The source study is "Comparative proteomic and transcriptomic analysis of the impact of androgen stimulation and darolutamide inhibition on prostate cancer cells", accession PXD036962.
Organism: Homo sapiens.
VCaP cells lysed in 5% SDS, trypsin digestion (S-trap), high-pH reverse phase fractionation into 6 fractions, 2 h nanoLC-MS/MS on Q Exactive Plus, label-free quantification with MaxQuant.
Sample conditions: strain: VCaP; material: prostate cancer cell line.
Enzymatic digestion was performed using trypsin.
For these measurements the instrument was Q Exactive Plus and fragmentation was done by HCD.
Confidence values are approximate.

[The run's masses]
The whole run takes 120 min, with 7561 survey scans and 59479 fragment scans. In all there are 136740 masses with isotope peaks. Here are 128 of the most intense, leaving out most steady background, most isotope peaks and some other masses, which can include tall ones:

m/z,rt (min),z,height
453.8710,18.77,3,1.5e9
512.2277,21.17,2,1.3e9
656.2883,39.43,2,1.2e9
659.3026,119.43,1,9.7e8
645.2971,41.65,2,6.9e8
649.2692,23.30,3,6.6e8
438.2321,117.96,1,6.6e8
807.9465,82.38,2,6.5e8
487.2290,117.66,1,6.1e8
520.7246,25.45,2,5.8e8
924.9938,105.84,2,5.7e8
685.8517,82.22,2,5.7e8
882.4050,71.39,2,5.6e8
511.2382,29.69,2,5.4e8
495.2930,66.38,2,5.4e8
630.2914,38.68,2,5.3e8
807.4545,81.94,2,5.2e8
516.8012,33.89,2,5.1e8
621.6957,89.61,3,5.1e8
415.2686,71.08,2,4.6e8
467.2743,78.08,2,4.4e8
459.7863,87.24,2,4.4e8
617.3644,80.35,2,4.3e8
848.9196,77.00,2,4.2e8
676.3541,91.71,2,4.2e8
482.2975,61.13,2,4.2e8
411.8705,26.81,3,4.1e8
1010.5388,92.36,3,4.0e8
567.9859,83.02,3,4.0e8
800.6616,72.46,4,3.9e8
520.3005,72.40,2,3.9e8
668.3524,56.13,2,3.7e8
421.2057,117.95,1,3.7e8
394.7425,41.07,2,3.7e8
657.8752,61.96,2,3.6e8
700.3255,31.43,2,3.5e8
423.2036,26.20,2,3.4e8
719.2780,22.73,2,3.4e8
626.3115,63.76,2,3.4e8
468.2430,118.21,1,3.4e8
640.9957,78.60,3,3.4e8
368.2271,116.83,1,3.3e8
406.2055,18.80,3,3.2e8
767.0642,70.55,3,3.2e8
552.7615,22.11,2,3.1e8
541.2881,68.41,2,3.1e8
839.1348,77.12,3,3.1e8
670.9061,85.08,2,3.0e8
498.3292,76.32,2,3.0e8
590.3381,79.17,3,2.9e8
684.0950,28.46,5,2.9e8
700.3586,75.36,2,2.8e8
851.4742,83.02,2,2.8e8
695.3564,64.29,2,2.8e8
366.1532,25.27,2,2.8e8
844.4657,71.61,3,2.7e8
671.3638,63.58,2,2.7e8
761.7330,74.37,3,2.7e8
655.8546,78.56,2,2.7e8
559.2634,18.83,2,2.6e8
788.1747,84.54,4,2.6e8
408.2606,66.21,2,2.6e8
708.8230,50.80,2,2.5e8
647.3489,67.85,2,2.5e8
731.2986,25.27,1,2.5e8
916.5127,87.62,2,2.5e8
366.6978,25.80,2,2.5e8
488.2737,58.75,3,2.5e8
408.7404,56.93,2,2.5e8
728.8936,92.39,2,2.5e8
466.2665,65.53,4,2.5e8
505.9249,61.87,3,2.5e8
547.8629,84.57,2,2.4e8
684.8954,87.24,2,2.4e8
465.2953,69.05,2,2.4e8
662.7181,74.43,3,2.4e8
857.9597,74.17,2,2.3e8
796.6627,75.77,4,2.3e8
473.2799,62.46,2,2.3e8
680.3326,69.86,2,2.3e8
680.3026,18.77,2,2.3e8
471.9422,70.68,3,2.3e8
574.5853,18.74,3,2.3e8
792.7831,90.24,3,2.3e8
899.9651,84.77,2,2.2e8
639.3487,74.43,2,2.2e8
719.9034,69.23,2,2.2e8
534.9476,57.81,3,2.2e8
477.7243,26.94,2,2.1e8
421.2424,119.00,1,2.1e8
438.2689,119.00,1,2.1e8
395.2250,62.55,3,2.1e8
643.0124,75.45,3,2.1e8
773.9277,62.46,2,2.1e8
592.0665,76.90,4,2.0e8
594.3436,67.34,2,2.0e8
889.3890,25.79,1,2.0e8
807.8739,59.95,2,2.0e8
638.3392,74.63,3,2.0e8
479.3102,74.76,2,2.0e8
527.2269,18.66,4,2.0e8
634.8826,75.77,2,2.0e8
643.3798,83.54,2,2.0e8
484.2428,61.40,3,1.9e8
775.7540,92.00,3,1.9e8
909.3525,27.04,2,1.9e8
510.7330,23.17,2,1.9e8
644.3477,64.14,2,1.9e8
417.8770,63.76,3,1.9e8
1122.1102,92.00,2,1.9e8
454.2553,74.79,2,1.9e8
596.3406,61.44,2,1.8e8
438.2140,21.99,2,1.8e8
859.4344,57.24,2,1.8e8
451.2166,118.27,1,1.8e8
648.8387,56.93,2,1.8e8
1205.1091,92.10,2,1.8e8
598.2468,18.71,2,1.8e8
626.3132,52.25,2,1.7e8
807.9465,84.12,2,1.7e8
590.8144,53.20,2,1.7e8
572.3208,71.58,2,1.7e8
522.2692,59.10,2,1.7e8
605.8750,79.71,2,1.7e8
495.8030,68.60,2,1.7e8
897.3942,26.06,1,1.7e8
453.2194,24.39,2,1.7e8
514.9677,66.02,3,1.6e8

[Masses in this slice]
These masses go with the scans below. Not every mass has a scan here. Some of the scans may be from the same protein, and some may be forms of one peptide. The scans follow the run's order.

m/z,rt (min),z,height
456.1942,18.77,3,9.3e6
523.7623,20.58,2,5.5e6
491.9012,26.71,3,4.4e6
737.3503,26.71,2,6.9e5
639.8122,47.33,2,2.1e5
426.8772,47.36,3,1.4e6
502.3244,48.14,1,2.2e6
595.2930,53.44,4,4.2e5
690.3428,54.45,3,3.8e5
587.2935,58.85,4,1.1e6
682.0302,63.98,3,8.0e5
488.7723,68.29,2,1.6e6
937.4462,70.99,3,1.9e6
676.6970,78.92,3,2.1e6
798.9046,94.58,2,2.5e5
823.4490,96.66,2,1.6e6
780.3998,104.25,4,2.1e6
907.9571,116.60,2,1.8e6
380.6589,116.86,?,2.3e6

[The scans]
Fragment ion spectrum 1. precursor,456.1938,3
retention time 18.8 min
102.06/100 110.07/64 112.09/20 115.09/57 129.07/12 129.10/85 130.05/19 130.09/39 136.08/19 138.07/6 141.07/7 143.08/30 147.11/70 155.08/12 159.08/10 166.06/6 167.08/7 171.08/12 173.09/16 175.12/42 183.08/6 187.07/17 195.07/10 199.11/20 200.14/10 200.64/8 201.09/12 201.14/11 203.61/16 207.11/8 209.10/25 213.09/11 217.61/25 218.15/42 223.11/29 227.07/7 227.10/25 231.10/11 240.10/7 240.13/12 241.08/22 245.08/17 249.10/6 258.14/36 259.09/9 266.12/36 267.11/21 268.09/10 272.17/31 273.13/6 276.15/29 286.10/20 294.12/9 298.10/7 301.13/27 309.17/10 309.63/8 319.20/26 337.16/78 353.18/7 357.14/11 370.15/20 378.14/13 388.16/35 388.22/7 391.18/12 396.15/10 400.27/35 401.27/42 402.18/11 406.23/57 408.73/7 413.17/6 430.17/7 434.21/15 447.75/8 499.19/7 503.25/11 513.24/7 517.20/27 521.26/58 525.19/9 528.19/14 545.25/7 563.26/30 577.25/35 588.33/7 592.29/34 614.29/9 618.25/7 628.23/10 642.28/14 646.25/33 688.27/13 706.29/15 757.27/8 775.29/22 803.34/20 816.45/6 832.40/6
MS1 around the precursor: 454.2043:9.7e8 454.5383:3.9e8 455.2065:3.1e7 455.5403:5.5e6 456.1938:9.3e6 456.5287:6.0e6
Rank 1: SYHEEEADSTAK
Chance of being right: 0.90
Protein: Cell cycle checkpoint control protein RAD9A (RAD9A, Q99638)
Assigned peaks:
y1: 147.11
y2: 218.15
y3: 319.20
y4: 406.23
y5: 521.26
y6: 592.29
b3: 388.16
b4: 517.20
b5: 646.25
b6: 775.29
y1-H2O: 129.10
y1-NH3: 130.09
y2-H2O: 200.14
y4-H2O: 388.22
y5-H2O: 503.25
b3-H2O: 370.15
b4-H2O: 499.19
b5-H2O: 628.23
a2: 223.11
a5: 618.25
int(HEE-H2O): 378.14
int(HEE): 396.15
int(YHE): 430.17
int(HEEE): 525.19
immonium E: 102.06
immonium H: 110.07
immonium Y: 136.08

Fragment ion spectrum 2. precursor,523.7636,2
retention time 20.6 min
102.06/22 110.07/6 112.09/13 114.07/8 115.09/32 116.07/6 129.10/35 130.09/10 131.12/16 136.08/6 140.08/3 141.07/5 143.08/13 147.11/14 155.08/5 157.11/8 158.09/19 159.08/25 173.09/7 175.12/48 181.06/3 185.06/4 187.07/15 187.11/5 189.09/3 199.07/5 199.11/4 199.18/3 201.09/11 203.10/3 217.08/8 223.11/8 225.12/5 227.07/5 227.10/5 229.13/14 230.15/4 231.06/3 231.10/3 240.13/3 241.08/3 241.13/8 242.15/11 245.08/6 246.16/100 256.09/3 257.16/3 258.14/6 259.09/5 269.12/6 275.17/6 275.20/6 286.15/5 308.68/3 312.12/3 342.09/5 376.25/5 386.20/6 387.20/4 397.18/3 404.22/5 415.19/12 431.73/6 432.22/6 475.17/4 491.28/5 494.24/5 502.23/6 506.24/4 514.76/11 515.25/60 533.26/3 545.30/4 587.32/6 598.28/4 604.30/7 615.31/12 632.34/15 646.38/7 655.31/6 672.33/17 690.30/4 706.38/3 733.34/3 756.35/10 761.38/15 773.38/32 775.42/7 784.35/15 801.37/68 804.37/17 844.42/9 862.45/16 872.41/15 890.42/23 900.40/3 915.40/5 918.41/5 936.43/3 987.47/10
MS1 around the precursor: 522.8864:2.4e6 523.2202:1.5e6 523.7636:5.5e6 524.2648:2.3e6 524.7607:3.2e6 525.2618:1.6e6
Rank 1: REESLGEAR
Chance of being right: 0.99
Protein: Spectrin beta chain, non-erythrocytic 2 (SPTBN2, O15020)
Assigned peaks:
y1: 175.12
y2: 246.16
y4: 432.22
y5: 545.30
y6: 632.34
y7: 761.38
y8: 890.42
b2: 286.15
b3: 415.19
b4: 502.23
b5: 615.31
b6: 672.33
b7: 801.37
b8: 872.41
y1-H2O: 157.11
y1-NH3: 158.09
y2-NH3: 229.13
b2-NH3: 269.12
b3-H2O: 397.18
b5-NH3: 598.28
b6-NH3: 655.31
b7-NH3: 784.35
a3: 387.20
a5: 587.32
a7: 773.38
a8: 844.42
prec-H2O++: 514.76
prec-NH3++: 515.25
int(GE-CO): 159.08
int(EA-CO): 173.09
int(GE): 187.07
int(ES-CO): 189.09
int(ES-H2O): 199.07
int(EA): 201.09
int(ES): 217.08
int(EE-CO): 231.10
int(SLG-H2O): 240.13
int(EE-H2O): 241.08
int(SLG): 258.14
int(EE): 259.09
immonium E: 102.06
immonium R-NH3: 112.09

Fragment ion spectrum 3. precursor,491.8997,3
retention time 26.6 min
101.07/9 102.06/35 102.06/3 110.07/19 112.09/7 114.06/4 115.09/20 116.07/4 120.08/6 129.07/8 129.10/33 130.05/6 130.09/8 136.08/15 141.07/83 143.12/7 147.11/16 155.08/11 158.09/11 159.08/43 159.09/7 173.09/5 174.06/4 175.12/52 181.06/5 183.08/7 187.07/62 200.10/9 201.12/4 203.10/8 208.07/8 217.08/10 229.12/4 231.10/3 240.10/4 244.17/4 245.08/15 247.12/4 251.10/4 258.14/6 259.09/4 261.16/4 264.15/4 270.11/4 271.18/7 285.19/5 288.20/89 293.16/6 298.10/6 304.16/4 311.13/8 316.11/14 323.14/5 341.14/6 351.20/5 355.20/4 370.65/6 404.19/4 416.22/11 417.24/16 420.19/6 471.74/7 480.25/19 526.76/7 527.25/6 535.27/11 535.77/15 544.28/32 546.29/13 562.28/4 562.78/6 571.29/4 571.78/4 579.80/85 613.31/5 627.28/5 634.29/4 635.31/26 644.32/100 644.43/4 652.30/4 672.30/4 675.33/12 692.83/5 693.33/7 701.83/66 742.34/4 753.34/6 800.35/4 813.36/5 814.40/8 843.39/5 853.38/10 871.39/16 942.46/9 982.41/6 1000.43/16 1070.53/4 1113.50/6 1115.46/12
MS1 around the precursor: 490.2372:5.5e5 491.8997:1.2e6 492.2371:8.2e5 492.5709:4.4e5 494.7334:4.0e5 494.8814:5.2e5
Rank 1: ADEAQQREEELR
Chance of being right: 0.90
Protein: FYVE and coiled-coil domain-containing protein 1 (FYCO1, Q9BQS8)
Assigned peaks:
y1: 175.12
y2: 288.20
y3: 417.24
y4: 546.29
y5: 675.33
y6++: 416.22
y7++: 480.25
y8++: 544.28
y9++: 579.80
y10++: 644.32
y11++: 701.83
b2: 187.07
b3: 316.11
y1-NH3: 158.09
y2-NH3: 271.18
y6-NH3: 814.40
y7-NH3: 942.46
y7-NH3++: 471.74
y8-NH3: 1070.53
y8-H2O++: 535.27
y8-NH3++: 535.77
y10-H2O++: 635.31
y11-H2O++: 692.83
b3-H2O: 298.10
a2: 159.08
int(AQ): 200.10
int(DE-CO): 217.08
int(EE-CO): 231.10
int(DE): 245.08
int(EE): 259.09
immonium Q: 101.07
immonium E: 102.06
immonium R-NH3: 112.09
y11-H2O++ 13C: 693.33

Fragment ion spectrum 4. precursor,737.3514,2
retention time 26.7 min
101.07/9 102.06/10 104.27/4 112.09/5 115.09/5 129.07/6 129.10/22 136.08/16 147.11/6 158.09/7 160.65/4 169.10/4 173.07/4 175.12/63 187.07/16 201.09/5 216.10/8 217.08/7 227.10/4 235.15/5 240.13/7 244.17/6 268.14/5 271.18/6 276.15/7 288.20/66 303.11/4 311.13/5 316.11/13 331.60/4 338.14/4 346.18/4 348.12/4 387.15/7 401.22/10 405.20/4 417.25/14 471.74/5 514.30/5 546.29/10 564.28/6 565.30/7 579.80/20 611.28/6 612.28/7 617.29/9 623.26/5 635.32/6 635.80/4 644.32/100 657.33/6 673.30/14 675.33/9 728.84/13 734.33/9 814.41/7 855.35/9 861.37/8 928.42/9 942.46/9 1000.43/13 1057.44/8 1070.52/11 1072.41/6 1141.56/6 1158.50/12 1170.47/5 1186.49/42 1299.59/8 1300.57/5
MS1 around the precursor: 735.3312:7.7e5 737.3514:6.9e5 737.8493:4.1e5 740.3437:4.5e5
The same neutral mass as scan 3, in a different charge state and at about the same time. The peaks in common include scan 3's b3, y1, y2, y3, y4, y5, y9++ and y10++.
Rank 1: ADEAQQREEELR
Chance of being right: 0.99
Protein: FYVE and coiled-coil domain-containing protein 1 (FYCO1, Q9BQS8)
Assigned peaks:
y1: 175.12
y2: 288.20
y3: 417.25
y4: 546.29
y5: 675.33
y9++: 579.80
y10++: 644.32
b2: 187.07
b3: 316.11
b4: 387.15
b8: 928.42
b9: 1057.44
b10: 1186.49
b11: 1299.59
y1-NH3: 158.09
y2-NH3: 271.18
y5-H2O: 657.33
y6-NH3: 814.41
y7-NH3: 942.46
y7-NH3++: 471.74
y8-NH3: 1070.52
y9-NH3: 1141.56
y10-H2O++: 635.32
y10-NH3++: 635.80
a10: 1158.50
prec-NH3++: 728.84
int(EA): 201.09
immonium Q: 101.07
immonium E: 102.06
immonium R-NH3: 112.09

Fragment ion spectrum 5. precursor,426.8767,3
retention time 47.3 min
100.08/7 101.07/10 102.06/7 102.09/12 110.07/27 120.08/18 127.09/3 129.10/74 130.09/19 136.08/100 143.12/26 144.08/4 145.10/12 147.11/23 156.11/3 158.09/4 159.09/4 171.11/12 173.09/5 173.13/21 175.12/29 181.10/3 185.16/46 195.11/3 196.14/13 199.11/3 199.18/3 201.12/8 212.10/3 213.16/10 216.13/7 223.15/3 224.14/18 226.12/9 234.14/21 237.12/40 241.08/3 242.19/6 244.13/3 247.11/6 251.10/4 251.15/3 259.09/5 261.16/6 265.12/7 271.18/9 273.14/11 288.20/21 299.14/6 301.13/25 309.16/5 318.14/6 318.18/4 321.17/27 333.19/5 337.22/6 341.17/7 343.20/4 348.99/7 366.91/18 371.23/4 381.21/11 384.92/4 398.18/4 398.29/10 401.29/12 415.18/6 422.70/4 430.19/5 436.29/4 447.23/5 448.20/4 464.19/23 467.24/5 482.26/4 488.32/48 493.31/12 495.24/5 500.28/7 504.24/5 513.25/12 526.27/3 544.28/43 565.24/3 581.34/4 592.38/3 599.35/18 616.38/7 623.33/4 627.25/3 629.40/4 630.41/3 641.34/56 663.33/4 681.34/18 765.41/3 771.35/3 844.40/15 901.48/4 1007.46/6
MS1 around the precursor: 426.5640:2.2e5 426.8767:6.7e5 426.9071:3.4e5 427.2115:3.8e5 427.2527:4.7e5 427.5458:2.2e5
Rank 1: VATYYHYFSK
Chance of being right: 0.99
Protein: Spectrin beta chain, non-erythrocytic 2 (SPTBN2, O15020)
Assigned peaks:
y1: 147.11
y2: 234.14
y3: 381.21
y4: 544.28
y5: 681.34
y5++: 341.17
y6: 844.40
y6++: 422.70
y7: 1007.46
y7++: 504.24
b2: 171.11
y1-H2O: 129.10
y1-NH3: 130.09
y2-H2O: 216.13
y4-H2O: 526.27
y5-H2O: 663.33
y7-H2O++: 495.24
a2: 143.12
int(HYF): 448.20
int(YYH): 464.19
int(TYYH): 565.24
int(YYHY): 627.25
immonium H: 110.07
immonium F: 120.08
immonium Y: 136.08

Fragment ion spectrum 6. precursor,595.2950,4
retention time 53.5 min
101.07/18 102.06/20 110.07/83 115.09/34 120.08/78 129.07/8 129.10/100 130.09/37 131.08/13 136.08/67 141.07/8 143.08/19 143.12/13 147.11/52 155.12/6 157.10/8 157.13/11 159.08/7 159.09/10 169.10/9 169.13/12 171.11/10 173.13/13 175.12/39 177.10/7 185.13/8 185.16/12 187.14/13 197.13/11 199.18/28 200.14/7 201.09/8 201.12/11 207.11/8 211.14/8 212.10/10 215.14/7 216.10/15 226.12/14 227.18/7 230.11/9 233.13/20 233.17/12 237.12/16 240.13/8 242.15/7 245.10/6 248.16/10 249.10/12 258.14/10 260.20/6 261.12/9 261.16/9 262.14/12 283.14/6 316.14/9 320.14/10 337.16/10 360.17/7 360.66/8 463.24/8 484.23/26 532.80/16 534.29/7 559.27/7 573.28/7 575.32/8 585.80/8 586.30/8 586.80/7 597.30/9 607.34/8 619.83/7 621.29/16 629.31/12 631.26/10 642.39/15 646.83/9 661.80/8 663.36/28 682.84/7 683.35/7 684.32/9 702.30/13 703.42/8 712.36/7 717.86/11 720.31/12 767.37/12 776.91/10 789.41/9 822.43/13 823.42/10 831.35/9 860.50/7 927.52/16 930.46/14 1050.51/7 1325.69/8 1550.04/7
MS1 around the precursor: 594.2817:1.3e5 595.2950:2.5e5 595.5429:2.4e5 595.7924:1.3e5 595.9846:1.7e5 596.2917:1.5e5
Rank 1: HQAFM[+15.9949]AELAANKDW[+31.9898]LDKVDK
Chance of being right: 0.80
Protein: Spectrin beta chain, non-erythrocytic 2 (SPTBN2, O15020), if the peptide is right
Assigned peaks:
y1: 147.11
y2: 262.14
y8: 1050.51
y10++: 646.83
y12++: 717.86
b3: 337.16
b4: 484.23
b5: 631.26
b5++: 316.14
b6: 702.30
b7: 831.35
y1-H2O: 129.10
y1-NH3: 130.09
b2-NH3: 249.10
b3-NH3: 320.14
immonium Q: 101.07
immonium E: 102.06
immonium H: 110.07
immonium F: 120.08
immonium W: 159.09

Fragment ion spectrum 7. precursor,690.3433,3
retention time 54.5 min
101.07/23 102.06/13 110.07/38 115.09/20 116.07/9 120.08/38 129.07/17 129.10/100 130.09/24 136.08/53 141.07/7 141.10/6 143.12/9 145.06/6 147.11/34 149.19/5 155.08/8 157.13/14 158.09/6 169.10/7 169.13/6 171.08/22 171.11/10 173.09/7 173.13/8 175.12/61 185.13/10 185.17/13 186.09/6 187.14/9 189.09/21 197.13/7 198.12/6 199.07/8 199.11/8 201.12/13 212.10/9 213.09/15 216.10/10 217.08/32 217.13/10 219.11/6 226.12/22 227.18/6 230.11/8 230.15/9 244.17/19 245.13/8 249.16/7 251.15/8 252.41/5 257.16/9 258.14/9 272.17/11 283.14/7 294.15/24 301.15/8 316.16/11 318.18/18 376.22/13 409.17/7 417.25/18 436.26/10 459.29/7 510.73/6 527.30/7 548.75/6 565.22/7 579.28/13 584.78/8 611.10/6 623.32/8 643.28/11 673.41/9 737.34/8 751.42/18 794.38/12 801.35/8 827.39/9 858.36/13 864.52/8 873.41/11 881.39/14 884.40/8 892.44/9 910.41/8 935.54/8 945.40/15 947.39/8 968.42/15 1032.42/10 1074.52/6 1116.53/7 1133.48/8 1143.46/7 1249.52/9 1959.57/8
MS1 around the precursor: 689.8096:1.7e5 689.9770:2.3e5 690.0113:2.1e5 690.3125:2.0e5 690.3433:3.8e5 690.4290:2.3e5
Rank 1: KHGIPFALATSSGSASFDM[+15.9949]K selected as M+1
Chance of being right: 0.99
Protein: Pseudouridine-5'-phosphatase (PUDP, Q08623)
Assigned peaks:
y1: 147.11
y2: 294.15
y3: 409.17
y5: 643.28
y7: 801.35
y8: 858.36
y9: 945.40
y10: 1032.42
y11: 1133.48
y17++: 873.41
b4: 436.26
b7: 751.42
b7++: 376.22
b8: 864.52
b9: 935.54
y1-H2O: 129.10
y1-NH3: 130.09
y2-CH4SO: 230.15
y5-CH4SO: 579.28
y7-CH4SO: 737.34
y9-CH4SO: 881.39
int(GSA): 216.10
int(PFA): 316.16
immonium H: 110.07
immonium F: 120.08

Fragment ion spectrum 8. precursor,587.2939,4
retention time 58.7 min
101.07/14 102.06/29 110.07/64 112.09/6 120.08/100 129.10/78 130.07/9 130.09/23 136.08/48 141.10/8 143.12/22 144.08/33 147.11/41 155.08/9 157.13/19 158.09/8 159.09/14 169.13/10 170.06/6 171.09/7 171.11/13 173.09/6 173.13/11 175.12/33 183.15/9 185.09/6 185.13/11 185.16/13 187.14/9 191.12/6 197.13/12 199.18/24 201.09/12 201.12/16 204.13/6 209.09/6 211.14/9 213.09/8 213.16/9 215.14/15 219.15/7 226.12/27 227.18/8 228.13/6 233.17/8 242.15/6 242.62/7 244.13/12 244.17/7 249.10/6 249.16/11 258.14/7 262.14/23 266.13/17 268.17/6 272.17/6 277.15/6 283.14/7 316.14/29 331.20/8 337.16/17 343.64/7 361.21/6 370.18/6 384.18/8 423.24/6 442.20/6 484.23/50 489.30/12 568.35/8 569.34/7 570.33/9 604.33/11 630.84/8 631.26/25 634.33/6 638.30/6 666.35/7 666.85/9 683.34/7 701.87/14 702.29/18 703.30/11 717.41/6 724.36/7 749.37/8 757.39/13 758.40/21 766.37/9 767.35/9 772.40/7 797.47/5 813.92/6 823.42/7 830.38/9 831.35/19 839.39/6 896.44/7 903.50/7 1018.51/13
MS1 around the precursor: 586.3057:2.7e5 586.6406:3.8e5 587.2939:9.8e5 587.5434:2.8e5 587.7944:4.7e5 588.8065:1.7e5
Rank 1: HQAFM[+15.9949]AELAANKDWLDKVDK
Chance of being right: 0.99
Protein: Spectrin beta chain, non-erythrocytic 2 (SPTBN2, O15020)
Assigned peaks:
y1: 147.11
y2: 262.14
y3: 361.21
y4: 489.30
y5: 604.33
y6: 717.41
y7: 903.50
y8: 1018.51
y10++: 630.84
y11++: 666.35
y12++: 701.87
y13++: 758.40
b2: 266.13
b3: 337.16
b4: 484.23
b4++: 242.62
b5: 631.26
b5++: 316.14
b7: 831.35
y1-H2O: 129.10
y1-NH3: 130.09
y2-H2O: 244.13
y14-H2O++: 813.92
b2-NH3: 249.10
b6-CH4SO: 638.30
immonium Q: 101.07
immonium E: 102.06
immonium H: 110.07
immonium F: 120.08
immonium W: 159.09
y11++ 13C: 666.85

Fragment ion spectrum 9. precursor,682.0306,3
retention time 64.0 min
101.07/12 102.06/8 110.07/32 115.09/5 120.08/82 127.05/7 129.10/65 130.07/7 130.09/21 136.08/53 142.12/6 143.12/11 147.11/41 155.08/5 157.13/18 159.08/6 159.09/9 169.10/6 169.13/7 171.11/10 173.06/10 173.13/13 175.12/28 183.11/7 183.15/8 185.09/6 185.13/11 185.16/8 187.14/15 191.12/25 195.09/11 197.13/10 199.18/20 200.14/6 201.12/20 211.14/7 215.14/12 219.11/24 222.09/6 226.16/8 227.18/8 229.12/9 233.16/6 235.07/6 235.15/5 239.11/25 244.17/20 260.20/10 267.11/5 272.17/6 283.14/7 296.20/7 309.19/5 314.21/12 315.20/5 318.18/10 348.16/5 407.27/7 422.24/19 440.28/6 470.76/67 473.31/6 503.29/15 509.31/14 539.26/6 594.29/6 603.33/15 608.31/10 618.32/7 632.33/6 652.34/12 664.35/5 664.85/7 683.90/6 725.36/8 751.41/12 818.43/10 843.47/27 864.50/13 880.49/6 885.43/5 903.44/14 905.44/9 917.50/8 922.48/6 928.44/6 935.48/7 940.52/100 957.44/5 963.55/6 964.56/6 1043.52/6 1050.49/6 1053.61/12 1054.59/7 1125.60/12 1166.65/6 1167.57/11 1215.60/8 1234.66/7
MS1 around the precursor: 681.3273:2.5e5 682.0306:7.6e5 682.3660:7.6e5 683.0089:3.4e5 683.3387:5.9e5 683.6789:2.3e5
Rank 1: GN[+0.9840]GTSM[+15.9949]ISLIIPPKDQISR
Chance of being right: 0.90
Protein: Eukaryotic peptide chain release factor subunit 1 (ETF1, P62495)
Assigned peaks:
y1: 175.12
y4: 503.29
y5: 618.32
y7: 843.47
y7++: 422.24
y8: 940.52
y8++: 470.76
y9: 1053.61
y12++: 683.90
b2: 173.06
b18++: 935.48
b13-CH4SO: 1234.66
int(ISL-H2O): 296.20
int(ISL): 314.21
int(SM[+15.9949]I): 348.16
immonium Q: 101.07

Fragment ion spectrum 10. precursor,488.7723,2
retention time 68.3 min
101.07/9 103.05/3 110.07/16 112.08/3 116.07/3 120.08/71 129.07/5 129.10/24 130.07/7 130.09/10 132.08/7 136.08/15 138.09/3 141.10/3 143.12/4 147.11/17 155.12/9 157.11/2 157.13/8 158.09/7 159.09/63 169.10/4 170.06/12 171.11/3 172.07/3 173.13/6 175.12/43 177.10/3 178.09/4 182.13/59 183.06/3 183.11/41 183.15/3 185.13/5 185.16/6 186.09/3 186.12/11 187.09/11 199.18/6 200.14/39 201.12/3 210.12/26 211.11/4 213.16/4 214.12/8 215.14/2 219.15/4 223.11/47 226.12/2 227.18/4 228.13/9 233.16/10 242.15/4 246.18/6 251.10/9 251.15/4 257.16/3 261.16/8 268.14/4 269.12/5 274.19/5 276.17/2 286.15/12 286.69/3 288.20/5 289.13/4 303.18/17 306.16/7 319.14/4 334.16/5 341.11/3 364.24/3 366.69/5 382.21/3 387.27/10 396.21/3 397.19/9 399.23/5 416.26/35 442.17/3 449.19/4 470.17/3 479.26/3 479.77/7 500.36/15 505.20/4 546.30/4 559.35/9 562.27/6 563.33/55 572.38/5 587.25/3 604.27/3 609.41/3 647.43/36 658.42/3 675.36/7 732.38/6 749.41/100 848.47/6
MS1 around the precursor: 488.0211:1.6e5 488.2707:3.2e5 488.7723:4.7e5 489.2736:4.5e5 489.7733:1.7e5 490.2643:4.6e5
Rank 1: QVWFLQR
Chance of being right: 0.99
Protein: von Willebrand factor A domain-containing protein 5B2 (VWA5B2, Q8N398)
Assigned peaks:
y1: 175.12
y2: 303.18
y3: 416.26
y4: 563.33
y5: 749.41
y6: 848.47
b2: 228.13
y1-H2O: 157.11
y1-NH3: 158.09
y2-NH3: 286.15
y3-NH3: 399.23
y4-NH3: 546.30
y5-NH3: 732.38
y5-NH3++: 366.69
b2-H2O: 210.12
b2-NH3: 211.11
b3-H2O: 396.21
b3-NH3: 397.19
a1: 101.07
a2: 200.14
prec-H2O++: 479.77
int(FL-CO): 233.16
int(LQ): 242.15
int(FL): 261.16
int(WF-CO): 306.16
int(WF): 334.16
immonium F: 120.08
immonium W: 159.09

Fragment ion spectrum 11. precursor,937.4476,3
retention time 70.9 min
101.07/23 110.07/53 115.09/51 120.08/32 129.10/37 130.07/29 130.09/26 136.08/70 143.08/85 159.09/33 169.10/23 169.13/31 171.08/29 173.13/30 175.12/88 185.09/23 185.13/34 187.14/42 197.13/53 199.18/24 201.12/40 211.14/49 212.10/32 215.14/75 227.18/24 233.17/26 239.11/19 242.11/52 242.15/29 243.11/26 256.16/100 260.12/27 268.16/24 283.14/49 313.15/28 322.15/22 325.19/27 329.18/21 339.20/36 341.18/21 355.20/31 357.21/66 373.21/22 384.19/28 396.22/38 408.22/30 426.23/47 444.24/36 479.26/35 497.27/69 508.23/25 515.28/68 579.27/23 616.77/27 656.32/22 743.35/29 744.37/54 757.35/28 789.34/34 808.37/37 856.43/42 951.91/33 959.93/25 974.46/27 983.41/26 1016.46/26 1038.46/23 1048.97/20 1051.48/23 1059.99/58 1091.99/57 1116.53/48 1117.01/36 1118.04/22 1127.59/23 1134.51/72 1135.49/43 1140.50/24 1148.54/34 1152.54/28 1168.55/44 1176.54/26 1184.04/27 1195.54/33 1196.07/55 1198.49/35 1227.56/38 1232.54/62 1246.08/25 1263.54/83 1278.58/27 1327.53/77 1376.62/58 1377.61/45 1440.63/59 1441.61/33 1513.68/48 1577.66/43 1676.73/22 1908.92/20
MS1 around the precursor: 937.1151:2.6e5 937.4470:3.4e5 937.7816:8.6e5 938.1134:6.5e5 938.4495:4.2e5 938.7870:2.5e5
Rank 1: AALTSALSIQNYHLEC[+57.0215]TETQAWM[+15.9949]R
Chance of being right: 0.99
Protein: Spectrin beta chain, non-erythrocytic 2 (SPTBN2, O15020)
Assigned peaks:
y1: 175.12
y2: 322.15
y3: 508.23
y4: 579.27
y6: 808.37
y8: 1038.46
y9: 1198.49
y10: 1327.53
y11: 1440.63
y12: 1577.66
y12++: 789.34
y17++: 1091.99
y18++: 1148.54
y19++: 1184.04
y20++: 1227.56
b2: 143.08
b3: 256.16
b4: 357.21
b5: 444.24
b6: 515.28
b20++: 1116.53
y10-CH4SO: 1263.54
y11-CH4SO: 1376.62
y12-CH4SO: 1513.68
y12-CH4SO++: 757.35
y15-NH3++: 983.41
b4-H2O: 339.20
b5-H2O: 426.23
b6-H2O: 497.27
a2: 115.09
int(TSA-H2O): 242.11
int(TSA): 260.12
int(SIQ): 329.18
int(ALTS): 373.21
immonium Q: 101.07
immonium H: 110.07
immonium Y: 136.08
immonium W: 159.09

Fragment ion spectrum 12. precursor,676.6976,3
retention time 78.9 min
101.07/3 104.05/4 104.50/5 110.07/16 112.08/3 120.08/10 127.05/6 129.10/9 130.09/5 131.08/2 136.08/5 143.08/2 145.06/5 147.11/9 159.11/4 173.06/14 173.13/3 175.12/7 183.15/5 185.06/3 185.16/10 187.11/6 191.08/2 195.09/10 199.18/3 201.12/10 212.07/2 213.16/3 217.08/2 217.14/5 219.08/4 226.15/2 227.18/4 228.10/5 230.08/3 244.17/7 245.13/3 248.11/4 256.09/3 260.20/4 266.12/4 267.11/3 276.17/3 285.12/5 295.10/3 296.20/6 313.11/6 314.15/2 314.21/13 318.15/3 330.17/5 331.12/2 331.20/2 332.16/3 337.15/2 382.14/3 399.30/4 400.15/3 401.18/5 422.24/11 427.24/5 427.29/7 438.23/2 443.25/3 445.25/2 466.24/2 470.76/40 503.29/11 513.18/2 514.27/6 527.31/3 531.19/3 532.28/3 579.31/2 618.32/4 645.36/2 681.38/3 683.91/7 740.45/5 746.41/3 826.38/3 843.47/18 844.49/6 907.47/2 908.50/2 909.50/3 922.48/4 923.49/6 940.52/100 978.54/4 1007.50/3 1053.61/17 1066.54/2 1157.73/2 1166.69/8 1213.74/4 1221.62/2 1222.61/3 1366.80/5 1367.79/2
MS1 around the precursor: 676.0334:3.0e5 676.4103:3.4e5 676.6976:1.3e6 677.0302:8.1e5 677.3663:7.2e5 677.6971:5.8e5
Relative to scan 9, this peptide measures about 16.00 Da lighter. Shared peaks include that scan's y4, y5, y7, y7++, y8, y8++, y9 and y12++.
Rank 1: GN[+0.9840]GTSMISLIIPPKDQISR
Chance of being right: 0.98
Protein: Eukaryotic peptide chain release factor subunit 1 (ETF1, P62495)
Assigned peaks:
y1: 175.12
y4: 503.29
y5: 618.32
y6: 746.41
y7: 843.47
y7++: 422.24
y8: 940.52
y8++: 470.76
y9: 1053.61
y9++: 527.31
y10: 1166.69
y12: 1366.80
y12++: 683.91
y13++: 740.45
b2: 173.06
b3: 230.08
b4: 331.12
y8-NH3: 923.49
b3-H2O: 212.07
b4-H2O: 313.11
b5-H2O: 400.15
b6-H2O: 531.19
a2: 145.06
int(IS-CO): 173.13
int(SM-CO): 191.08
int(LI-CO): 199.18
int(IS): 201.12
int(MI-CO): 217.14
int(SM): 219.08
int(PK): 226.15
int(LI): 227.18
int(MI): 245.13
int(ISL-H2O): 296.20
int(SMI-H2O): 314.15
int(ISL): 314.21
int(SMI): 332.16
int(ISLI): 427.29
int(PPKD): 438.23
int(MISL): 445.25
immonium Q: 101.07
immonium M: 104.05

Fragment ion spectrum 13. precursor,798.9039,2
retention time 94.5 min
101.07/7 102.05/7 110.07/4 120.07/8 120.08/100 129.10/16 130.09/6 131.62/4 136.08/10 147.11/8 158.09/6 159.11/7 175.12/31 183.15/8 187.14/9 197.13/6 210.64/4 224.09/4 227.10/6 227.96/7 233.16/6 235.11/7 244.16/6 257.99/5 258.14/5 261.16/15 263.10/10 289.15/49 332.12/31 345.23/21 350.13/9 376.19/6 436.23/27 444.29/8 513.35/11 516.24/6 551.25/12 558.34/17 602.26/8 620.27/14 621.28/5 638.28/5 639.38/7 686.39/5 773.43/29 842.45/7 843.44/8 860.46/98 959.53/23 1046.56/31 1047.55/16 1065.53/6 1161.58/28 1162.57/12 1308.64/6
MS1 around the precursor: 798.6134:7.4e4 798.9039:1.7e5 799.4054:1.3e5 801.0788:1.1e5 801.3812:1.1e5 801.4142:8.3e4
Rank 1: [+27.9949]-FLFDSVSSQNVGLR
Chance of being right: 0.85
Protein: Importin-5 (IPO5, O00410)
Assigned peaks:
y1: 175.12
y3: 345.23
y4: 444.29
y5: 558.34
y6: 686.39
y7: 773.43
y8: 860.46
y9: 959.53
y10: 1046.56
y11: 1161.58
b2: 289.15
b3: 436.23
b4: 551.25
b5: 638.28
y1-NH3: 158.09
y8-H2O: 842.45
y8-NH3: 843.44
b5-H2O: 620.27
a2: 261.16
int(FD-CO): 235.11
int(FD): 263.10
int(FDS-H2O): 332.12
int(FDS): 350.13
int(LFD): 376.19
immonium Q: 101.07
immonium F: 120.08

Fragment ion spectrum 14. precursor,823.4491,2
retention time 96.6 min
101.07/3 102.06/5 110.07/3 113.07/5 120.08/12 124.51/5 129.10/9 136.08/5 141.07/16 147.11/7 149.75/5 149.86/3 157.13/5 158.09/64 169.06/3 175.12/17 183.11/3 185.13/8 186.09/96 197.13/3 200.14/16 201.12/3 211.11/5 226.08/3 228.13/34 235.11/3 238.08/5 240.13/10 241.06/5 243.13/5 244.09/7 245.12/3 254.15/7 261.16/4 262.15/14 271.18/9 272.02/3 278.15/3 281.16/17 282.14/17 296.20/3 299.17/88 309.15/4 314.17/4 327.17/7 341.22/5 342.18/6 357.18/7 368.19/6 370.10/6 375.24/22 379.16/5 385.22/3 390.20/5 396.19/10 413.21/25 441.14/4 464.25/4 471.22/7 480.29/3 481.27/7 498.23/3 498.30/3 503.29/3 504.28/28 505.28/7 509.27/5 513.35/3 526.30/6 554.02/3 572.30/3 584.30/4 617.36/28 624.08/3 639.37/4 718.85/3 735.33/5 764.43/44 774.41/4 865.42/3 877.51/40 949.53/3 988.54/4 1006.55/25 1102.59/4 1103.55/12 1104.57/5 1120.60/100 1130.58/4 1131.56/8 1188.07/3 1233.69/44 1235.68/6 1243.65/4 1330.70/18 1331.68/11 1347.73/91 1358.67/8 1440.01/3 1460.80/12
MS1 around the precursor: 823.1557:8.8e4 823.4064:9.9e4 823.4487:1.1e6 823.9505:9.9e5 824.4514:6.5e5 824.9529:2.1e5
Rank 1: NAININELFIEISR
Chance of being right: 0.99
Protein: Ras-related protein Rab-22A (RAB22A, Q9UL26)
Assigned peaks:
y1: 175.12
y2: 262.15
y3: 375.24
y4: 504.28
y5: 617.36
y6: 764.43
y7: 877.51
y8: 1006.55
y9: 1120.60
y10: 1233.69
y11: 1347.73
y12: 1460.80
b2: 186.09
b3: 299.17
b4: 413.21
b5: 526.30
y2-NH3: 245.12
y8-H2O: 988.54
y9-H2O: 1102.59
y11-NH3: 1330.70
b2-NH3: 169.06
b3-H2O: 281.16
b3-NH3: 282.14
b4-NH3: 396.19
b5-NH3: 509.27
a2: 158.09
a3: 271.18
a4: 385.22
a5: 498.30
int(AI-CO): 157.13
int(IS-H2O): 183.11
int(AI): 185.13
int(IN-CO): 200.14
int(IS): 201.12
int(IN): 228.13
int(EL): 243.13
int(NE): 244.09
int(LF): 261.16
int(INI): 341.22
int(NIN): 342.18
int(INE): 357.18
int(ELF): 390.20
int(NINE): 471.22
int(ELFI): 503.29
immonium E: 102.06
immonium F: 120.08

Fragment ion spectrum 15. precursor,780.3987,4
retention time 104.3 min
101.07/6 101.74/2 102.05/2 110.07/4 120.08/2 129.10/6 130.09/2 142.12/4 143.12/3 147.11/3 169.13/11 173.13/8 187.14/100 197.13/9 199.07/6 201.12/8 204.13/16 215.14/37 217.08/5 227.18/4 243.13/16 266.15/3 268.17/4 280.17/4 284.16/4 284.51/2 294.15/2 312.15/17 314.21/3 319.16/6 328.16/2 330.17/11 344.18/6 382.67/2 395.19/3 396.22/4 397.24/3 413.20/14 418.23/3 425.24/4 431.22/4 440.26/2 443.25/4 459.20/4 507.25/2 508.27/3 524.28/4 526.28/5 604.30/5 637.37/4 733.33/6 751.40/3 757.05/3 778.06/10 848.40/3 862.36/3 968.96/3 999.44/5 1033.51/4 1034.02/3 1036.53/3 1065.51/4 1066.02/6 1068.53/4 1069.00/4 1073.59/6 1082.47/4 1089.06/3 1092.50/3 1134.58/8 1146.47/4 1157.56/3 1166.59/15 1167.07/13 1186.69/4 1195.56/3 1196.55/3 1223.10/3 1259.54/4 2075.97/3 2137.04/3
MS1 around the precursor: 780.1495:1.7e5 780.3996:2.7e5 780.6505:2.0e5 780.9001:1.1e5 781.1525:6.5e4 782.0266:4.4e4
Rank 1: TIESILEPVAQQISHLVIM[+15.9949]HEEGEVDGK selected as M+1
Chance of being right: 0.75
Runners-up: TIESILEPVAQ[+0.9840]QISHLVIM[+15.9949]HEEGEVDGK [0.10]
Protein: Vinculin (VCL, P18206)
Assigned peaks for the first candidate:
y1: 147.11
y2: 204.13
y3: 319.16
y4: 418.23
y6: 604.30
y7: 733.33
y9: 999.44
y10: 1146.47
y11: 1259.54
y15++: 848.40
y17++: 968.96
y19++: 1068.53
y21++: 1166.59
y21+++: 778.06
b2: 215.14
b3: 344.18
b4: 431.22
y1-H2O: 129.10
y1-NH3: 130.09
y10-CH4SO: 1082.47
y11-CH4SO: 1195.56
y19-CH4SO++: 1036.53
y21-CH4SO++: 1134.58
y21-H2O++: 1157.56
b2-H2O: 197.13
b4-H2O: 413.20
b5-H2O: 526.28
a2: 187.14
int(SI-CO): 173.13
int(ES-H2O): 199.07
int(SI): 201.12
int(ES): 217.08
int(IL): 227.18
int(IE): 243.13
int(PVA): 268.17
int(IES-H2O): 312.15
int(SIL): 314.21
int(AQQ): 328.16
int(IES): 330.17
int(PVAQ): 396.22
int(IESI): 443.25
int(PVAQQ): 524.28
immonium Q: 101.07
immonium E: 102.05
immonium H: 110.07

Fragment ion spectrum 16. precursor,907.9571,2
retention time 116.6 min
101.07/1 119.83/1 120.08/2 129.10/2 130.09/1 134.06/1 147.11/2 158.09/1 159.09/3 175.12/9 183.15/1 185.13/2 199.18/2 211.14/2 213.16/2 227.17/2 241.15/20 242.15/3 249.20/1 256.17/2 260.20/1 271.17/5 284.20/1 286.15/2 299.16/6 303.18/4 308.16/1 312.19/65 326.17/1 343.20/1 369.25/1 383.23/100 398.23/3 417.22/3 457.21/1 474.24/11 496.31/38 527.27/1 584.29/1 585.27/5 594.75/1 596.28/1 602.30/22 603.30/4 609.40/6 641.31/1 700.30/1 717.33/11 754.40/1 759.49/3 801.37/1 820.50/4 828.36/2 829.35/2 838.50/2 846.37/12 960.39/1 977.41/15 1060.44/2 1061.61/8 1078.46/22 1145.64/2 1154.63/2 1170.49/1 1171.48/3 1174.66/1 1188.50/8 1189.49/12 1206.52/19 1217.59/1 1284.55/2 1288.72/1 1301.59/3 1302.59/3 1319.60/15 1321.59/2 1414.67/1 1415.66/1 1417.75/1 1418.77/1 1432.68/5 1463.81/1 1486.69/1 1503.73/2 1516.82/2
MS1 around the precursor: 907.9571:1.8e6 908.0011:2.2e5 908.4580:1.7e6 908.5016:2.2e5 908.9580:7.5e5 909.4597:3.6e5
Rank 1: [+27.9949]-VIAALLQTMEDQGNQR
Chance of being right: 0.90
Protein: Importin-5 (IPO5, O00410)
Assigned peaks:
y1: 175.12
y2: 303.18
y3: 417.22
y4: 474.24
y5: 602.30
y6: 717.33
y7: 846.37
y8: 977.41
y9: 1078.46
y10: 1206.52
y11: 1319.60
y12: 1432.68
y13: 1503.73
b2: 241.15
b3: 312.19
b4: 383.23
b5: 496.31
b6: 609.40
b8: 838.50
y1-NH3: 158.09
y2-NH3: 286.15
y4-NH3: 457.21
y5-NH3: 585.27
y6-NH3: 700.30
y7-H2O: 828.36
y7-NH3: 829.35
y8-NH3: 960.39
y9-H2O: 1060.44
y10-H2O: 1188.50
y10-NH3: 1189.49
y10-H2O++: 594.75
y11-H2O: 1301.59
y11-NH3: 1302.59
y12-H2O: 1414.67
y12-NH3: 1415.66
y13-NH3: 1486.69
b8-H2O: 820.50
a2: 213.16
a3: 284.20
int(IA): 185.13
int(LL-CO): 199.18
int(LL): 227.17
int(IAA): 256.17
int(LQT): 343.20
int(IAAL): 369.25
immonium Q: 101.07

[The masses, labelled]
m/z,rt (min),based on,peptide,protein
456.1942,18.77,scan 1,SYHEEEADSTAK,RAD9A
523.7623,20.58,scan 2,REESLGEAR,SPTBN2
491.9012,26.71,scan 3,ADEAQQREEELR,FYCO1
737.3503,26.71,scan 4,ADEAQQREEELR,FYCO1
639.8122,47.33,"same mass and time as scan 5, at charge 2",VATYYHYFSK,SPTBN2
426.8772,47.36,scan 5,VATYYHYFSK,SPTBN2
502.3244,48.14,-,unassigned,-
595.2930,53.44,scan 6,HQAFM[+15.9949]AELAANKDW[+31.9898]LDKVDK (uncertain),"SPTBN2, if the peptide is right"
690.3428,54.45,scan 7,KHGIPFALATSSGSASFDM[+15.9949]K selected as M+1,PUDP
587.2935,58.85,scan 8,HQAFM[+15.9949]AELAANKDWLDKVDK,SPTBN2
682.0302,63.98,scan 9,GN[+0.9840]GTSM[+15.9949]ISLIIPPKDQISR,ETF1
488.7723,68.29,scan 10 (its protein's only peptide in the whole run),QVWFLQR,VWA5B2 (rests on one peptide)
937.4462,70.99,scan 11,AALTSALSIQNYHLEC[+57.0215]TETQAWM[+15.9949]R,SPTBN2
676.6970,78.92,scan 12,GN[+0.9840]GTSMISLIIPPKDQISR,ETF1
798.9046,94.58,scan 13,[+27.9949]-FLFDSVSSQNVGLR,IPO5
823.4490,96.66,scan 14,NAININELFIEISR,RAB22A
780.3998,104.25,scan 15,TIESILEPVAQQISHLVIM[+15.9949]HEEGEVDGK selected as M+1 (uncertain),VCL
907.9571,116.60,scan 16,[+27.9949]-VIAALLQTMEDQGNQR,IPO5
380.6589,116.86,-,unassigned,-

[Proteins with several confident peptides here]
- Scans 2, 5, 8 and 11: 4 peptides of Spectrin beta chain, non-erythrocytic 2 (SPTBN2, O15020). These scans cover residues 273-282, 952-975, 1057-1065 and 1319-1338 of its 2390 residues. Scan 6 may belong here too.
- Scans 13 and 16: 2 peptides of Importin-5 (IPO5, O00410). These scans cover residues 135-148 and 442-457 of its 1097 residues.